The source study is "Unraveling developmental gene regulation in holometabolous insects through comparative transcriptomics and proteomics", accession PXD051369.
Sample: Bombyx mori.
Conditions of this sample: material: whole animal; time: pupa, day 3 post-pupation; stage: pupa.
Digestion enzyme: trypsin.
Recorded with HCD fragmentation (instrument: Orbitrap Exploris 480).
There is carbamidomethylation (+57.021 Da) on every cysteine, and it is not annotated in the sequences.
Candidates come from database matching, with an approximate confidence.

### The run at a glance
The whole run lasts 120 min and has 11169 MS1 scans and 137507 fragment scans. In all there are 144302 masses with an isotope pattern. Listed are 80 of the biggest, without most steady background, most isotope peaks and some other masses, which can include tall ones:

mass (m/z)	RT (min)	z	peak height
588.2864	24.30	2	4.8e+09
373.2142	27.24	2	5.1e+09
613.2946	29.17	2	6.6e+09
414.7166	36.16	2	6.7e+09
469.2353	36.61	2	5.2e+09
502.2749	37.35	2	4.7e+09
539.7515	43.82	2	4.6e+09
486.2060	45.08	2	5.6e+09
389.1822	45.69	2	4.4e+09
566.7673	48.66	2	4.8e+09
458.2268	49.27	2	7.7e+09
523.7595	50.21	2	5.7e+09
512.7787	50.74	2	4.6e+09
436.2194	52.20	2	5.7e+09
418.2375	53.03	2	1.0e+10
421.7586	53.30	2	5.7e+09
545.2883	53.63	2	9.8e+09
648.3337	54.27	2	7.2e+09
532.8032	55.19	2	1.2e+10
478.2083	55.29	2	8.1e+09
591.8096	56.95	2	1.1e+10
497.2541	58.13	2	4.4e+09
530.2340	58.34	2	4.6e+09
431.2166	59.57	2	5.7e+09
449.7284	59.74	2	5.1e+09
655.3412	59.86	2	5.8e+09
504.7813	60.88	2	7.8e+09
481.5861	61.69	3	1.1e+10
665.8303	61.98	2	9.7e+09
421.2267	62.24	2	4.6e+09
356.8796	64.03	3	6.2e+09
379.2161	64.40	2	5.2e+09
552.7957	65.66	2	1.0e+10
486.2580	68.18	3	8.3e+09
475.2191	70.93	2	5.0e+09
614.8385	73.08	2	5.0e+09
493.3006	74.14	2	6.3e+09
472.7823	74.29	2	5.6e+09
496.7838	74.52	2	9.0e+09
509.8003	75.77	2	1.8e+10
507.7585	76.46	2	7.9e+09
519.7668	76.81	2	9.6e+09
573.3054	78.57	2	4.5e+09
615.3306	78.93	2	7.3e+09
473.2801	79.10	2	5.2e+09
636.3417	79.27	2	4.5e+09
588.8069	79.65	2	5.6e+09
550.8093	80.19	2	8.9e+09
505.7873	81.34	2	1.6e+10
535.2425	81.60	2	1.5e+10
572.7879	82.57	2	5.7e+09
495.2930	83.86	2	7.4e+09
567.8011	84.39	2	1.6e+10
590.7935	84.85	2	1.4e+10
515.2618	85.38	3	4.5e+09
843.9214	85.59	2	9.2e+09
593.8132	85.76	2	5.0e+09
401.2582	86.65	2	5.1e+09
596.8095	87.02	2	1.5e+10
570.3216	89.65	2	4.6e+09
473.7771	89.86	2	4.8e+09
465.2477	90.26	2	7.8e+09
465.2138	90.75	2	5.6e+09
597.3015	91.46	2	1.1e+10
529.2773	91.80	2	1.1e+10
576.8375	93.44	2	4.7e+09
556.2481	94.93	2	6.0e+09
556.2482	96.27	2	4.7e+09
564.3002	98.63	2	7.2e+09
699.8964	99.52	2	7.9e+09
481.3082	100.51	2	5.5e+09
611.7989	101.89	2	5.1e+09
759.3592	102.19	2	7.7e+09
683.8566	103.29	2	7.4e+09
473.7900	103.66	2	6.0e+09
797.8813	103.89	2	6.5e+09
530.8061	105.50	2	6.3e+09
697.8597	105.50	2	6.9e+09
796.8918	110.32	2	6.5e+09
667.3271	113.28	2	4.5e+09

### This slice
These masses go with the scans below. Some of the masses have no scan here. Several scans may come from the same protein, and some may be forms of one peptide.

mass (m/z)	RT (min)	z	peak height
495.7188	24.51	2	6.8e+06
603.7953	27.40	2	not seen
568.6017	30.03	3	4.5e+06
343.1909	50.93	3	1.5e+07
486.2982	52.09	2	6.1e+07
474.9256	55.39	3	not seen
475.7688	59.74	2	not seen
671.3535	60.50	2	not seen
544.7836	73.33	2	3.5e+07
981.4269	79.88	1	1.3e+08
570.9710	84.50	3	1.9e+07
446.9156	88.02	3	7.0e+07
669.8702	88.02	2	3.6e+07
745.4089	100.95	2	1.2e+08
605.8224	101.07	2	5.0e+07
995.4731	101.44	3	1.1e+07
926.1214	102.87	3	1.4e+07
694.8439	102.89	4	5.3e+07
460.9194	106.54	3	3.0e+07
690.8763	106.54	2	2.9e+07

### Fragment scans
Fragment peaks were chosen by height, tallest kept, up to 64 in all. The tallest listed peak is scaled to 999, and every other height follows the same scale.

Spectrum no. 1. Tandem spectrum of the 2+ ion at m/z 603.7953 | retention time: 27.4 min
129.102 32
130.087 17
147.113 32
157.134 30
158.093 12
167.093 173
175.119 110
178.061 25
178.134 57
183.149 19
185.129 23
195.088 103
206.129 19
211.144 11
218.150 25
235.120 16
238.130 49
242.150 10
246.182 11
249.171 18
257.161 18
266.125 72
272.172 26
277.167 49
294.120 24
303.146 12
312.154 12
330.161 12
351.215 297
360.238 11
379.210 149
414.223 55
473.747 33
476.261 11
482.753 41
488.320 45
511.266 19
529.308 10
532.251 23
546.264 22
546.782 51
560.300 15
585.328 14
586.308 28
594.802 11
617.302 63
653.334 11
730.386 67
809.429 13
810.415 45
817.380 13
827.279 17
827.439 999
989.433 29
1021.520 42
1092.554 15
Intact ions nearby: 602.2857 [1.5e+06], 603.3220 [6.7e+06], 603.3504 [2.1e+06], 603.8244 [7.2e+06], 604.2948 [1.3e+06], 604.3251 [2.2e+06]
Peaks accounted for:
y1 +K 147.113
y2 +A 218.150
b4 532.251
b7 +AVN[Deamidated] 817.380
b9 +GD 989.433
y1-H2O 129.102
y1-NH3 130.087
b2-NH3 303.146
Putative IDs: {"YRPDAVN[Deamidated]GDAK": 0.40, "other": 0.60}

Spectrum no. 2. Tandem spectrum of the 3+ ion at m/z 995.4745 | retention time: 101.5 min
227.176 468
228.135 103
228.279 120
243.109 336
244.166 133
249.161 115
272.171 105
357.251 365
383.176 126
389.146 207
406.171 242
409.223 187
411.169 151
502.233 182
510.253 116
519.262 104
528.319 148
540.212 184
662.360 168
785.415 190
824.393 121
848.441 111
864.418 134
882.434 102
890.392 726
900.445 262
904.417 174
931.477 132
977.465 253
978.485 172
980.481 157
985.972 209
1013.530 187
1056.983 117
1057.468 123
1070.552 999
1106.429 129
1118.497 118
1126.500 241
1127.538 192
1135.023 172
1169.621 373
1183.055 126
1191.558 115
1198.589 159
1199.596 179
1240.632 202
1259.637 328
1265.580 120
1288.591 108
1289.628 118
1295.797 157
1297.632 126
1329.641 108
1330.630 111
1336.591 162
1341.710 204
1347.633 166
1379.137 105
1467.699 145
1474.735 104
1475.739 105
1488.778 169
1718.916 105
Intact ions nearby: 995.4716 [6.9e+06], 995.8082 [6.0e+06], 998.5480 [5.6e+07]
Peaks accounted for:
y3 +PLK 357.251
y5 +GN 528.319
y7 +EQ 785.415
y8 +D 900.445
y9 +L 1013.530
y10 +G 1070.552
y11 +V 1169.621
y13 +TA 1341.710
y14 +F 1488.778
y25++ 1379.137
b2 +LL 227.176
y8-H2O 882.434
y24-H2O++ 1288.591
internal AVG 228.135
Putative IDs: {"LLYGDSCMTHAM[Oxidation]VFTAVGLDEQGNPLK picked at isotope +1": 0.45, "LLYGDSCM[Oxidation]THAMVFTAVGLDEQGNPLK picked at isotope +1": 0.40, "other": 0.15}

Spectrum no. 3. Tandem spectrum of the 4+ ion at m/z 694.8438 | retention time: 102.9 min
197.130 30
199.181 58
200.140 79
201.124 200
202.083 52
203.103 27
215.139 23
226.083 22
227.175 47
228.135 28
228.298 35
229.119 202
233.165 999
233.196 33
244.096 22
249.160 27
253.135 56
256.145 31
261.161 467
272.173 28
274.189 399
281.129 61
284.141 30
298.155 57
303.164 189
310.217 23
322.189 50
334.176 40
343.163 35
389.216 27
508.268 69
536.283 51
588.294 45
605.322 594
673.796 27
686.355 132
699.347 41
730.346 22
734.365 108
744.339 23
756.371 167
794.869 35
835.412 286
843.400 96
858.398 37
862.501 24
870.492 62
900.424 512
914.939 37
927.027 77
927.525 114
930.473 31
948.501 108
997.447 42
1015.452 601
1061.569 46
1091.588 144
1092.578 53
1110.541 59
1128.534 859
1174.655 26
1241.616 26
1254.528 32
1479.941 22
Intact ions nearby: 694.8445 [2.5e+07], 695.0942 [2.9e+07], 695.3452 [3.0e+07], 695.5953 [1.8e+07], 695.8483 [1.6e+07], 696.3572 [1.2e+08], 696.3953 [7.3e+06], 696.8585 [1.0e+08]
Peaks accounted for:
y2 +FR 322.189
y3 +W 508.268
y4 +P 605.322
y4++ 303.164
y5 +E 734.365
y6 +T 835.412
y7 +L 948.501
b2 +VE 229.119
b3 +N 343.163
b11 1254.528
b15++ 858.398
b16++ +L 914.939
y4-NH3 588.294
a2 201.124
internal GYL 334.176
Putative IDs: {"VENSSSDKEYDKGYLLLTEPWFR": 0.99}

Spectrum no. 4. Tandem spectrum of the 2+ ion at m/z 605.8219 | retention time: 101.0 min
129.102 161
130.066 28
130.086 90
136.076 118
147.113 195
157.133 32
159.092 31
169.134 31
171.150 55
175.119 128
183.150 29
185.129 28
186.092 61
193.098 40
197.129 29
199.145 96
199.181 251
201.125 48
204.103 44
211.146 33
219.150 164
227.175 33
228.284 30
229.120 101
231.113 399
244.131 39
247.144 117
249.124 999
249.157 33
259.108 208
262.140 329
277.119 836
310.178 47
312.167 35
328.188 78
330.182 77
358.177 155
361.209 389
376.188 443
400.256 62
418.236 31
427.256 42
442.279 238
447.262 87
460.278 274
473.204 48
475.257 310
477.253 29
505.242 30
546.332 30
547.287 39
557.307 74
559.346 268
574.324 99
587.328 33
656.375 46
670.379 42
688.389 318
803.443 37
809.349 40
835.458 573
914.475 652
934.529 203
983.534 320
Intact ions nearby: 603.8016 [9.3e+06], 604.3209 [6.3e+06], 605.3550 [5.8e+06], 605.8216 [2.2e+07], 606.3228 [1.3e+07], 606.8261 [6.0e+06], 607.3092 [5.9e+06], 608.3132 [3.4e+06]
Peaks accounted for:
y1 +K 147.113
y2 +D 262.140
y3 +V 361.209
y4 +V 460.278
y5 +V 559.346
y6 +E 688.389
y7 +F 835.458
y7++ 418.236
y8 +V 934.529
b2 +EF 277.119
b3 +V 376.188
y1-H2O 129.102
y1-NH3 130.086
y2-H2O 244.131
y6-H2O 670.379
b2-H2O 259.108
b3-H2O 358.177
b4-H2O 505.242
a2 249.124
internal VV-CO 171.150
internal VV 199.145
internal EV-CO 201.125
internal FV-CO 219.150
internal EV 229.120
internal FV 247.144
internal EVV-H2O 310.178
internal EVV 328.188
internal EVVV 427.256
internal VFEV 475.257
Putative IDs: {"EFVFEVVVDK": 0.99}

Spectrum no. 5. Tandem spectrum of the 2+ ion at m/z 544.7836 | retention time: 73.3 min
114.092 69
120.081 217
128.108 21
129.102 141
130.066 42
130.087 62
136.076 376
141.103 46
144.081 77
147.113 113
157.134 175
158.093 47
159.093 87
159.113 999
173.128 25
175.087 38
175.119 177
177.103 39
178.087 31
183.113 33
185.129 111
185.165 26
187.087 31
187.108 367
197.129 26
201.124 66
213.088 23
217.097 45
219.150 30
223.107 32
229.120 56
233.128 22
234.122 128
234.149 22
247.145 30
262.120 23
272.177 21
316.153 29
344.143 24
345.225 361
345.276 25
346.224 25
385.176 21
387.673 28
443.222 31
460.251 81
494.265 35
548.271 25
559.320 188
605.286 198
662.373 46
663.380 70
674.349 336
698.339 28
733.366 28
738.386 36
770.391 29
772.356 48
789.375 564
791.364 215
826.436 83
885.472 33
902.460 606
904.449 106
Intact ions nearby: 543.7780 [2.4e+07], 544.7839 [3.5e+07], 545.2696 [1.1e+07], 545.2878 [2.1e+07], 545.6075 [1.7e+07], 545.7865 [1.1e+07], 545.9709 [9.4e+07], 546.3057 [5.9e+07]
Peaks accounted for:
y1 +R 175.119
y3 +GL 345.225
y4 +D 460.251
y5 +V 559.320
y6 +D 674.349
y7 +D 789.375
y8 +I 902.460
b2 +SV 187.108
y1-NH3 158.093
y4-NH3 443.222
a2 159.113
internal ID-CO 201.124
internal ID 229.120
internal IDD 344.143
Putative IDs: {"SVIDDVDGLR": 0.99}

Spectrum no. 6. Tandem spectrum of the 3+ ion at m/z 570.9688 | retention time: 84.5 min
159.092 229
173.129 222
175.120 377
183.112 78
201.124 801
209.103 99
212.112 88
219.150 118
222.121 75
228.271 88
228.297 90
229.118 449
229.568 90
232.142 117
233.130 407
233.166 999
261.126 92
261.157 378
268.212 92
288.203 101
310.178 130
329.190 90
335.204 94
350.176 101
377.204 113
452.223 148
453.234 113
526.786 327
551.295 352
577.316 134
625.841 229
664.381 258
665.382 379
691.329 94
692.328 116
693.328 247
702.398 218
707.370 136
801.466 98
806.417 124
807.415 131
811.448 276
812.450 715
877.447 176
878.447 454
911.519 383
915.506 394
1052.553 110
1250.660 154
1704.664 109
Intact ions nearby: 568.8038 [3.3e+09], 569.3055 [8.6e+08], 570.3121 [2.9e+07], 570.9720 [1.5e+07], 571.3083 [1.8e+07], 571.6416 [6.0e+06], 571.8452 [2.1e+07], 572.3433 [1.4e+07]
Peaks accounted for:
y1 +R 175.120
y2 +I 288.203
y5 +WEV 702.398
y6 +V 801.466
y7 +N 915.506
y8 +H 1052.553
y8++ 526.786
y9++ +T 577.316
y10 +P 1250.660
y10++ 625.841
y11++ +Y 707.370
b2 +IS 201.124
b2-H2O 183.112
a2 173.129
internal THNV 452.223
W immonium 159.092
Putative IDs: {"ISPYPTHNVWEVIR": 0.99}

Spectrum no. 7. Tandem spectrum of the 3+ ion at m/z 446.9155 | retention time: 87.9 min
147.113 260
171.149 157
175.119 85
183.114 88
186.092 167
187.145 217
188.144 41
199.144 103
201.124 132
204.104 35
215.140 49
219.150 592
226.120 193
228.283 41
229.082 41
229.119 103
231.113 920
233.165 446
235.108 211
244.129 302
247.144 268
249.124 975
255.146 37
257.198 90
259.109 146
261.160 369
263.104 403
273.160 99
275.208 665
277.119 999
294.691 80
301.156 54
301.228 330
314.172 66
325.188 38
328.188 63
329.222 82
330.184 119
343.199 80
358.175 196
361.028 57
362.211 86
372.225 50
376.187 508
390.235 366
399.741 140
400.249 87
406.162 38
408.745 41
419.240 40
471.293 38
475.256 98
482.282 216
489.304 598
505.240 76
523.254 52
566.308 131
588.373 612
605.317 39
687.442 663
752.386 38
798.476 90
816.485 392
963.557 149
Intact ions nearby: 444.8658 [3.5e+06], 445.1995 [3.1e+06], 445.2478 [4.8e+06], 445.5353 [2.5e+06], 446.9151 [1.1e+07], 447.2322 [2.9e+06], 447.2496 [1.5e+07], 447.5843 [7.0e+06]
Against scan 4, this peptide measures about 128.10 Da heavier. Shared peaks include scan 4's b2, b3 and y1. Shifted by that mass: scan 4's y2 to 390.235 (y3 here), y3 to 489.304 (y4 here), y4 to 588.373 (y5 here), y5 to 687.442 (y6 here), y6 to 816.485 (y7 here).
Peaks accounted for:
y1 +K 147.113
y2 +K 275.208
y3 +D 390.235
y4 +V 489.304
y5 +V 588.373
y5++ 294.691
y6 +V 687.442
y7 +E 816.485
y7++ 408.745
y8 +F 963.557
y8++ 482.282
b2 +EF 277.119
b3 +V 376.187
b4 +F 523.254
y2-H2O 257.198
y3-H2O 372.225
y4-H2O 471.293
y7-H2O 798.476
y7-H2O++ 399.741
b2-H2O 259.109
b3-H2O 358.175
a2 249.124
internal VV-CO 171.149
internal VV 199.144
internal EV-CO 201.124
internal FV-CO 219.150
internal EV 229.119
internal DK 244.129
internal FV 247.144
internal VVD 314.172
internal EVV 328.188
internal VDK 343.199
internal VFEV 475.256
Putative IDs: {"EFVFEVVVDKK": 0.99}

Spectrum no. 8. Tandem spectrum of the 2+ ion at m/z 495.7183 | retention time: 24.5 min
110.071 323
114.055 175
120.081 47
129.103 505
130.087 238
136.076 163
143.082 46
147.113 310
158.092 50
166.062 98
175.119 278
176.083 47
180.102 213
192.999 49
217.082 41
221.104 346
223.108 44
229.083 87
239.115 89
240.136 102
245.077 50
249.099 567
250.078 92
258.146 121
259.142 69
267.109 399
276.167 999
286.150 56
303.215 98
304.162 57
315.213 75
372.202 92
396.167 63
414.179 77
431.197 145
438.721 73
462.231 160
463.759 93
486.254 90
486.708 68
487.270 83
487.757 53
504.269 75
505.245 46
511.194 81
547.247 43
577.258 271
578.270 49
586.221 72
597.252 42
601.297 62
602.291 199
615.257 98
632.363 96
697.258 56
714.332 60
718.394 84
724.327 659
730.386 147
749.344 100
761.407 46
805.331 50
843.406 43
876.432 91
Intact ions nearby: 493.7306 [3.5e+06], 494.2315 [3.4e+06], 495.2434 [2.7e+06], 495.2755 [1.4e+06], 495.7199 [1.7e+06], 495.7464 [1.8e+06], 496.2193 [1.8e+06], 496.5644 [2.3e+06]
Peaks accounted for:
y1 +R 175.119
y2 +T 276.167
y4 +AD 462.231
y5 +D 577.258
y6 +F 724.327
y7++ +H 431.197
b2 +EH 267.109
b3 +F 414.179
y1-NH3 158.092
y2-NH3 259.142
y4-NH3++ 223.108
b2-H2O 249.099
b3-H2O 396.167
b4-H2O 511.194
b6-H2O 697.258
a2 239.115
p-H2O++ 486.708
internal DT 217.082
H immonium 110.071
F immonium 120.081
Putative IDs: {"EHFDADTR": 0.99}

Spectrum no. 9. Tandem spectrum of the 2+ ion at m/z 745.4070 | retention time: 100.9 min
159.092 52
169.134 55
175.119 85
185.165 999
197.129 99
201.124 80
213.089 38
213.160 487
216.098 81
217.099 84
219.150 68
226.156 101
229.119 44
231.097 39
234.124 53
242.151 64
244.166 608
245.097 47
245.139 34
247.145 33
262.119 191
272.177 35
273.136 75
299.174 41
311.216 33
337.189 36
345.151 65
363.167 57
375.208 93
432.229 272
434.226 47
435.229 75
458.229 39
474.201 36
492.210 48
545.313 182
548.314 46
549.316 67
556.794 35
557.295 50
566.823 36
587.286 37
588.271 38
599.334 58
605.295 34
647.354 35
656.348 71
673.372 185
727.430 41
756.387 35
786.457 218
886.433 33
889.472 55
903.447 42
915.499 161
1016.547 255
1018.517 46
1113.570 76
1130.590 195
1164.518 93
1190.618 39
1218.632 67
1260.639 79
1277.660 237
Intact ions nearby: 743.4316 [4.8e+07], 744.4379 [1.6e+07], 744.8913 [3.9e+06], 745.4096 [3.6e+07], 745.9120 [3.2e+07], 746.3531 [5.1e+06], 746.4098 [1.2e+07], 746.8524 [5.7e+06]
Peaks accounted for:
y2 +PK 244.166
y3 +M 375.208
y4 +G 432.229
y5 +I 545.313
y6 +Q 673.372
y6++ 337.189
y7 +I 786.457
y8 +E 915.499
y9 +T 1016.547
y10 +N 1130.590
y11 +F 1277.660
b2 +LV 213.160
y2-H2O 226.156
y6-NH3 656.348
y10-NH3 1113.570
y10-H2O++ 556.794
y11-NH3 1260.639
a2 185.165
internal TE-H2O 213.089
internal NT 216.098
internal VF-CO 219.150
internal TE 231.097
internal FN-CO 234.124
internal IQ 242.151
internal VF 247.145
internal FN 262.119
internal QIG 299.174
internal FNT 363.167
internal NTEI 458.229
internal FNTE 492.210
Putative IDs: {"LVFNTEIQIGMPK": 0.99}

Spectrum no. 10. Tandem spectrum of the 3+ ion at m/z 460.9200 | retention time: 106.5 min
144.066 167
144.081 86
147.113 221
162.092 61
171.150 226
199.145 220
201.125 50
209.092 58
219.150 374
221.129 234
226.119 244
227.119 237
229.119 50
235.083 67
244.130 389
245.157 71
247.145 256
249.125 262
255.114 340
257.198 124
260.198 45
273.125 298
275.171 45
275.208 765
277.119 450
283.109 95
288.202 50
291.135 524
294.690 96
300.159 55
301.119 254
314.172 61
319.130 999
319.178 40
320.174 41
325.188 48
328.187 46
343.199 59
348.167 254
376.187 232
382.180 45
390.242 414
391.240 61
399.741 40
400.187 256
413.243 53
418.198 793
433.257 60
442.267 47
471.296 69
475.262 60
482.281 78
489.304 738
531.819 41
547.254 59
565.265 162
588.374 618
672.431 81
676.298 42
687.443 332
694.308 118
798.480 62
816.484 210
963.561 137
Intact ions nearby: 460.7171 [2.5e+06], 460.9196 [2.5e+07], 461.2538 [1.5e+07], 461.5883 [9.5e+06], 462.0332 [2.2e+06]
Compared with scan 7, the neutral mass is about 42.01 Da heavier. Shared peaks include that scan's y2, y4, y5, y5++, y6, y7, y8 and y8++. Shifted by that mass: scan 7's b2 to 319.130, b3 to 418.198, b4 to 565.265.
Peaks accounted for:
y1 +K 147.113
y2 +K 275.208
y4 +VD 489.304
y4++ 245.157
y5 +V 588.374
y5++ 294.690
y6 +V 687.443
y7 +E 816.484
y8 +F 963.561
y8++ 482.281
y9++ +V 531.819
b2 +[Acetyl]-EF 319.130
b3 +V 418.198
b4 +F 565.265
b5 +E 694.308
y2-H2O 257.198
y4-H2O 471.296
y7-H2O 798.480
y7-H2O++ 399.741
b2-H2O 301.119
b3-H2O 400.187
b4-H2O 547.254
b5-H2O 676.298
a1 144.066
a2 291.135
internal VV-CO 171.150
internal VV 199.145
internal EV-CO 201.125
internal FV-CO 219.150
internal EV 229.119
internal DK 244.130
internal FV 247.145
internal FE-CO 249.125
internal FE 277.119
internal VVD 314.172
internal EVV 328.187
internal VDK 343.199
internal VFE 376.187
internal VVVD 413.243
internal VVDK 442.267
Putative IDs: {"[Acetyl]-EFVFEVVVDKK": 0.85, "other": 0.15}

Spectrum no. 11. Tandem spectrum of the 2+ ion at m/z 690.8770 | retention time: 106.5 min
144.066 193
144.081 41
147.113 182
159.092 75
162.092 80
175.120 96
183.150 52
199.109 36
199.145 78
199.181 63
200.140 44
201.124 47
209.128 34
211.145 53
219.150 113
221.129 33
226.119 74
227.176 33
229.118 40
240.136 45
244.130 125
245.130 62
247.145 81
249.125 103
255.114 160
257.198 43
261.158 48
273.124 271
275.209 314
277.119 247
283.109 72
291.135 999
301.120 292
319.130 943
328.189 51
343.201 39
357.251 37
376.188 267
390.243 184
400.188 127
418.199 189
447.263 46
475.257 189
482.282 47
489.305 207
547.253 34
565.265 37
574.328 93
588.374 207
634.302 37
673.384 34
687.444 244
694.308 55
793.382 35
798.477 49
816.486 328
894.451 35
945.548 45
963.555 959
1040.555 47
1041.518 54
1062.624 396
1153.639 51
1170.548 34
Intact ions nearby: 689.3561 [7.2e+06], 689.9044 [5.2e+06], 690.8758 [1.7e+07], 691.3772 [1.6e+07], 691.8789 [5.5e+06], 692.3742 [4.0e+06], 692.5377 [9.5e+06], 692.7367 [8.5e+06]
Same neutral mass as scan 10, in a different charge state and at about the same time. The peaks in common include scan 10's y1, y2, y4, y5, y6, y7, y8 and y8++.
Peaks accounted for:
y1 +K 147.113
y2 +K 275.209
y4 +VD 489.305
y5 +V 588.374
y6 +V 687.444
y7 +E 816.486
y8 +F 963.555
y8++ 482.282
y9 +V 1062.624
b2 +[Acetyl]-EF 319.130
b3 +V 418.199
b4 +F 565.265
b5 +E 694.308
b6 +V 793.382
y2-H2O 257.198
y7-H2O 798.477
y8-H2O 945.548
b2-H2O 301.120
b3-H2O 400.188
b4-H2O 547.253
a1 144.066
a2 291.135
internal VV 199.145
internal EV-CO 201.124
internal FV-CO 219.150
internal EV 229.118
internal DK 244.130
internal FV 247.145
internal FE-CO 249.125
internal FE 277.119
internal EVV 328.189
internal VDK 343.201
internal VFE 376.188
internal VFEV 475.257
Putative IDs: {"[Acetyl]-EFVFEVVVDKK": 0.85, "other": 0.15}

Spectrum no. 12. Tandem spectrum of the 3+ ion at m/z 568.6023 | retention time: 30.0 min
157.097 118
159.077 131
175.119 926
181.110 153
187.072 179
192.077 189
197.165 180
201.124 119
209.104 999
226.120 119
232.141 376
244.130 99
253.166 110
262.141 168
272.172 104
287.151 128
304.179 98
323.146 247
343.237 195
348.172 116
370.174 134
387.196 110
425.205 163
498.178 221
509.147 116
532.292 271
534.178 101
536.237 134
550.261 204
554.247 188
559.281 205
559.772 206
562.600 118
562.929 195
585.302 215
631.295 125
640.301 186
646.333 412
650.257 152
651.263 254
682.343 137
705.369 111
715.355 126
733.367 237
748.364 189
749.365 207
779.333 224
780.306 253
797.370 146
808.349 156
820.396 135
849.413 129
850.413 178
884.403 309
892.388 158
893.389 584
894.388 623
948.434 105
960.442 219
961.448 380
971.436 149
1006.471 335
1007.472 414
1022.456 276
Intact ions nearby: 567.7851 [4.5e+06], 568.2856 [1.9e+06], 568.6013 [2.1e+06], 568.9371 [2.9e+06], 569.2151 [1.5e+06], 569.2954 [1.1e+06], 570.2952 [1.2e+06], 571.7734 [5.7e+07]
Peaks accounted for:
y2 +DK 262.141
y3 +Y 425.205
y4 +E 554.247
y5 +K 682.343
y6 +D 797.370
y7 +S 884.403
y8 +S 971.436
b2 +FR 304.179
b4 +VE 532.292
b5 +N 646.333
b6 +S 733.367
b7 +S 820.396
b9 +SD 1022.456
b11++ +KE 640.301
y2-H2O 244.130
y4-H2O 536.237
b2-NH3 287.151
b6-H2O 715.355
b11-H2O++ 631.295
a6 705.369
p-H2O+++ 562.600
p-NH3+++ 562.929
Putative IDs: {"FRVENSSSDKEYDK": 0.99}

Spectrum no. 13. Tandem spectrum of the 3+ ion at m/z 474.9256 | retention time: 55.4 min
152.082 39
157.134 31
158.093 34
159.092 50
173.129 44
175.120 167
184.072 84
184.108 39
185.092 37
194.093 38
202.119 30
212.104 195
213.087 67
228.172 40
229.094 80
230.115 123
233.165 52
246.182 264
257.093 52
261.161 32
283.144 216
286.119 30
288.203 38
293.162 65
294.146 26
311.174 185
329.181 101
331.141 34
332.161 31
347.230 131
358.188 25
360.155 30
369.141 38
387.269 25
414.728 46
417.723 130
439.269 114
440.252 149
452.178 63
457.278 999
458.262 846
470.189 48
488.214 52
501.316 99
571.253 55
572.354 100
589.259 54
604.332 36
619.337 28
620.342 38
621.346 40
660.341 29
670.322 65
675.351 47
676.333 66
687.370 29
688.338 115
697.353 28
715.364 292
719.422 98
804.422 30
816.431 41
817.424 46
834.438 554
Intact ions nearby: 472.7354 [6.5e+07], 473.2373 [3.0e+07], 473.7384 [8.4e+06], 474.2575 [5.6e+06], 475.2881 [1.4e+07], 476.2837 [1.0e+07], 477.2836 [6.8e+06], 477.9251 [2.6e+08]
Peaks accounted for:
y1 +R 175.120
y6 676.333
y7 +K 804.422
b6 619.337
y1-NH3 158.093
a2 173.129
Putative IDs: {"LSALAYKGDELSR": 0.90}

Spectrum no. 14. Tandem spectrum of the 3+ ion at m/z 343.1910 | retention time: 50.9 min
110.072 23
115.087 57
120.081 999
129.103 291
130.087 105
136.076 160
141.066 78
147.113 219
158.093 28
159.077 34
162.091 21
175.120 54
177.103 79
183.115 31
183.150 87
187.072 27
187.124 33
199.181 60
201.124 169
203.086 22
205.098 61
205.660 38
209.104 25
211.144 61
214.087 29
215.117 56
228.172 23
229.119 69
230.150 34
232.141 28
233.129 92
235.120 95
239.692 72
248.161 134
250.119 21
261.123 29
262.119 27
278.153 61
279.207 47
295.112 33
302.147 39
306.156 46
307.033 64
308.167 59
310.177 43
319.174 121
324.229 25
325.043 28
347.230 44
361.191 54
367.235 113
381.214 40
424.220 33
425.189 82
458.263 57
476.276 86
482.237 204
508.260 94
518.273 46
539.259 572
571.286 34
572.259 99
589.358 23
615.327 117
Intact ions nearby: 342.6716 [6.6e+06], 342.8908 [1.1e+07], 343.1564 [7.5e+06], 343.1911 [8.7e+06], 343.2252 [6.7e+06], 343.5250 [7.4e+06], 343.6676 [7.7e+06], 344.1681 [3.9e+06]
Peaks accounted for:
y1 +K 147.113
y2 +Y 310.177
y3 +A 381.214
y4 +H 518.273
y5 +P 615.327
y5++ 308.167
b2 +AD 187.072
y1-H2O 129.103
y1-NH3 130.087
a2 159.077
H immonium 110.072
Y immonium 136.076
Putative IDs: {"ADLLPHAYK": 0.99}

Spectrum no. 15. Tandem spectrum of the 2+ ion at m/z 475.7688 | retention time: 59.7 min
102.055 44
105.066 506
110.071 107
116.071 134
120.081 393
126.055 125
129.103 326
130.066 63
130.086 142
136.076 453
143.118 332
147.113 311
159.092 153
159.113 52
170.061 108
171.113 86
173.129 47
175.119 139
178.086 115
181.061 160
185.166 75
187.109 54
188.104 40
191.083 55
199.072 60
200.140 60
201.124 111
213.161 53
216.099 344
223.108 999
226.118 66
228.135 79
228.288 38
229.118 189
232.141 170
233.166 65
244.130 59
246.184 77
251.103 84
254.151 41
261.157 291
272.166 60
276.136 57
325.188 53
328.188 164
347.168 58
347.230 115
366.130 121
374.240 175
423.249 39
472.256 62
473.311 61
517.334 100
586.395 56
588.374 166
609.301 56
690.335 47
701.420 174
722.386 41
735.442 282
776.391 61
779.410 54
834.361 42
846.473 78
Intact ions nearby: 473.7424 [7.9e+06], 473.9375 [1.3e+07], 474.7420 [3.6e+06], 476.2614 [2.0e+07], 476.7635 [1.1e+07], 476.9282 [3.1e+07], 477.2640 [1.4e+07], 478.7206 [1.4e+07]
Peaks accounted for:
y1 +K 147.113
y2 +V 246.184
y3 +T 347.230
y5 +GL 517.334
y6 +A 588.374
y7 +F 735.442
b2 +SQ 216.099
y1-H2O 129.103
y1-NH3 130.086
y8-NH3 846.473
y8-H2O++ 423.249
b2-NH3 199.072
a2 188.104
internal FAG 276.136
F immonium 120.081
Putative IDs: {"SQFAGLTVK": 0.99}
Looks chimeric with: SYDLVINK, 2+, precursor 476.26. Ions: b2 251.103, y2 261.157, b3 366.130, y3 374.240, y4 473.311, y5 586.395, y6 701.420

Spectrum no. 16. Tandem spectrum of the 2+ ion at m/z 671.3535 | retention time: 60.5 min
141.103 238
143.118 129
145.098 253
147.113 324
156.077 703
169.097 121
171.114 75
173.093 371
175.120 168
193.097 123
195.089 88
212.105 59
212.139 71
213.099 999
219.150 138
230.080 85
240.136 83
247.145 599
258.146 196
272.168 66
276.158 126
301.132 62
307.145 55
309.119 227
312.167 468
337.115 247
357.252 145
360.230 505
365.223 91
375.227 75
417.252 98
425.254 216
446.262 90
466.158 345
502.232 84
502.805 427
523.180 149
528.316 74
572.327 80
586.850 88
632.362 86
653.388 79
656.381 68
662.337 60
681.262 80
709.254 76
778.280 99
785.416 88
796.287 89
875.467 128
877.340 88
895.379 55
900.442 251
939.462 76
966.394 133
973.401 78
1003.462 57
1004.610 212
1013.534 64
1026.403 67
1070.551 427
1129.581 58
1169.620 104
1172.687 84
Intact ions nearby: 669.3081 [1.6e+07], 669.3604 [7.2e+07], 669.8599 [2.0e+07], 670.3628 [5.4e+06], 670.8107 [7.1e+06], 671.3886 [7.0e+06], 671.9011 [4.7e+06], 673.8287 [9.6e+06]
Peaks accounted for:
y1 +K 147.113
y3 +PL 357.252
y5 +GN 528.316
y6 +Q 656.381
y7 +E 785.416
y8 +D 900.442
y9 +L 1013.534
y10 +G 1070.551
y11 +V 1169.620
b2 +TA 173.093
a2 145.098
Putative IDs: {"TAVGLDEQGNPLK": 0.99}

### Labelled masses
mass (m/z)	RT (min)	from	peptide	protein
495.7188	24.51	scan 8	EHFDADTR	N-acetyl-D-glucosamine kinase (E9JEH9)
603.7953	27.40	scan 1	YRPDAVN[Deamidated]GDAK (only a guess)	N-acetyl-D-glucosamine kinase (E9JEH9), if the peptide is right
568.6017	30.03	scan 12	FRVENSSSDKEYDK	Bleomycin hydrolase (A0A8R2AIQ6)
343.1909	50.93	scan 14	ADLLPHAYK	N-acetyl-D-glucosamine kinase (E9JEH9)
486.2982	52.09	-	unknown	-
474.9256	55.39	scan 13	LSALAYKGDELSR	N-acetyl-D-glucosamine kinase (E9JEH9)
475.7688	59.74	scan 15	SQFAGLTVK	N-acetyl-D-glucosamine kinase (E9JEH9)
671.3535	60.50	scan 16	TAVGLDEQGNPLK	Bleomycin hydrolase (A0A8R2AIQ6)
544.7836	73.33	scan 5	SVIDDVDGLR	N-acetyl-D-glucosamine kinase (E9JEH9)
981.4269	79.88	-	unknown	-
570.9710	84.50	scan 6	ISPYPTHNVWEVIR	N-acetyl-D-glucosamine kinase (E9JEH9)
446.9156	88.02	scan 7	EFVFEVVVDKK	Bleomycin hydrolase (A0A8R2AIQ6)
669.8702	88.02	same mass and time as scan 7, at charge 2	EFVFEVVVDKK	Bleomycin hydrolase (A0A8R2AIQ6)
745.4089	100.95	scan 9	LVFNTEIQIGMPK	Bleomycin hydrolase (A0A8R2AIQ6)
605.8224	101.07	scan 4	EFVFEVVVDK	Bleomycin hydrolase (A0A8R2AIQ6)
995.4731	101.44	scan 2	LLYGDSCMTHAM[Oxidation]VFTAVGLDEQGNPLK picked at isotope +1 (site uncertain)	Bleomycin hydrolase (A0A8R2AIQ6)
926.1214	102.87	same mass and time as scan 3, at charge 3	VENSSSDKEYDKGYLLLTEPWFR	Bleomycin hydrolase (A0A8R2AIQ6)
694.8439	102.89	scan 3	VENSSSDKEYDKGYLLLTEPWFR	Bleomycin hydrolase (A0A8R2AIQ6)
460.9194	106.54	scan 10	[Acetyl]-EFVFEVVVDKK	Bleomycin hydrolase (A0A8R2AIQ6)
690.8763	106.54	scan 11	[Acetyl]-EFVFEVVVDKK	Bleomycin hydrolase (A0A8R2AIQ6)

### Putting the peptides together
- Scans 2, 3, 4, 7, 9, 10, 11, 12 and 16: 7 peptides of Bleomycin hydrolase (A0A8R2AIQ6). These scans cover residues 349-361 and 365-427 of its 461 residues.
- Scans 5, 6, 8, 13, 14 and 15: 6 peptides of N-acetyl-D-glucosamine kinase (100533207, E9JEH9). These scans cover residues 46-86 and 91-112 of its 579 residues. Scan 1 may belong here too.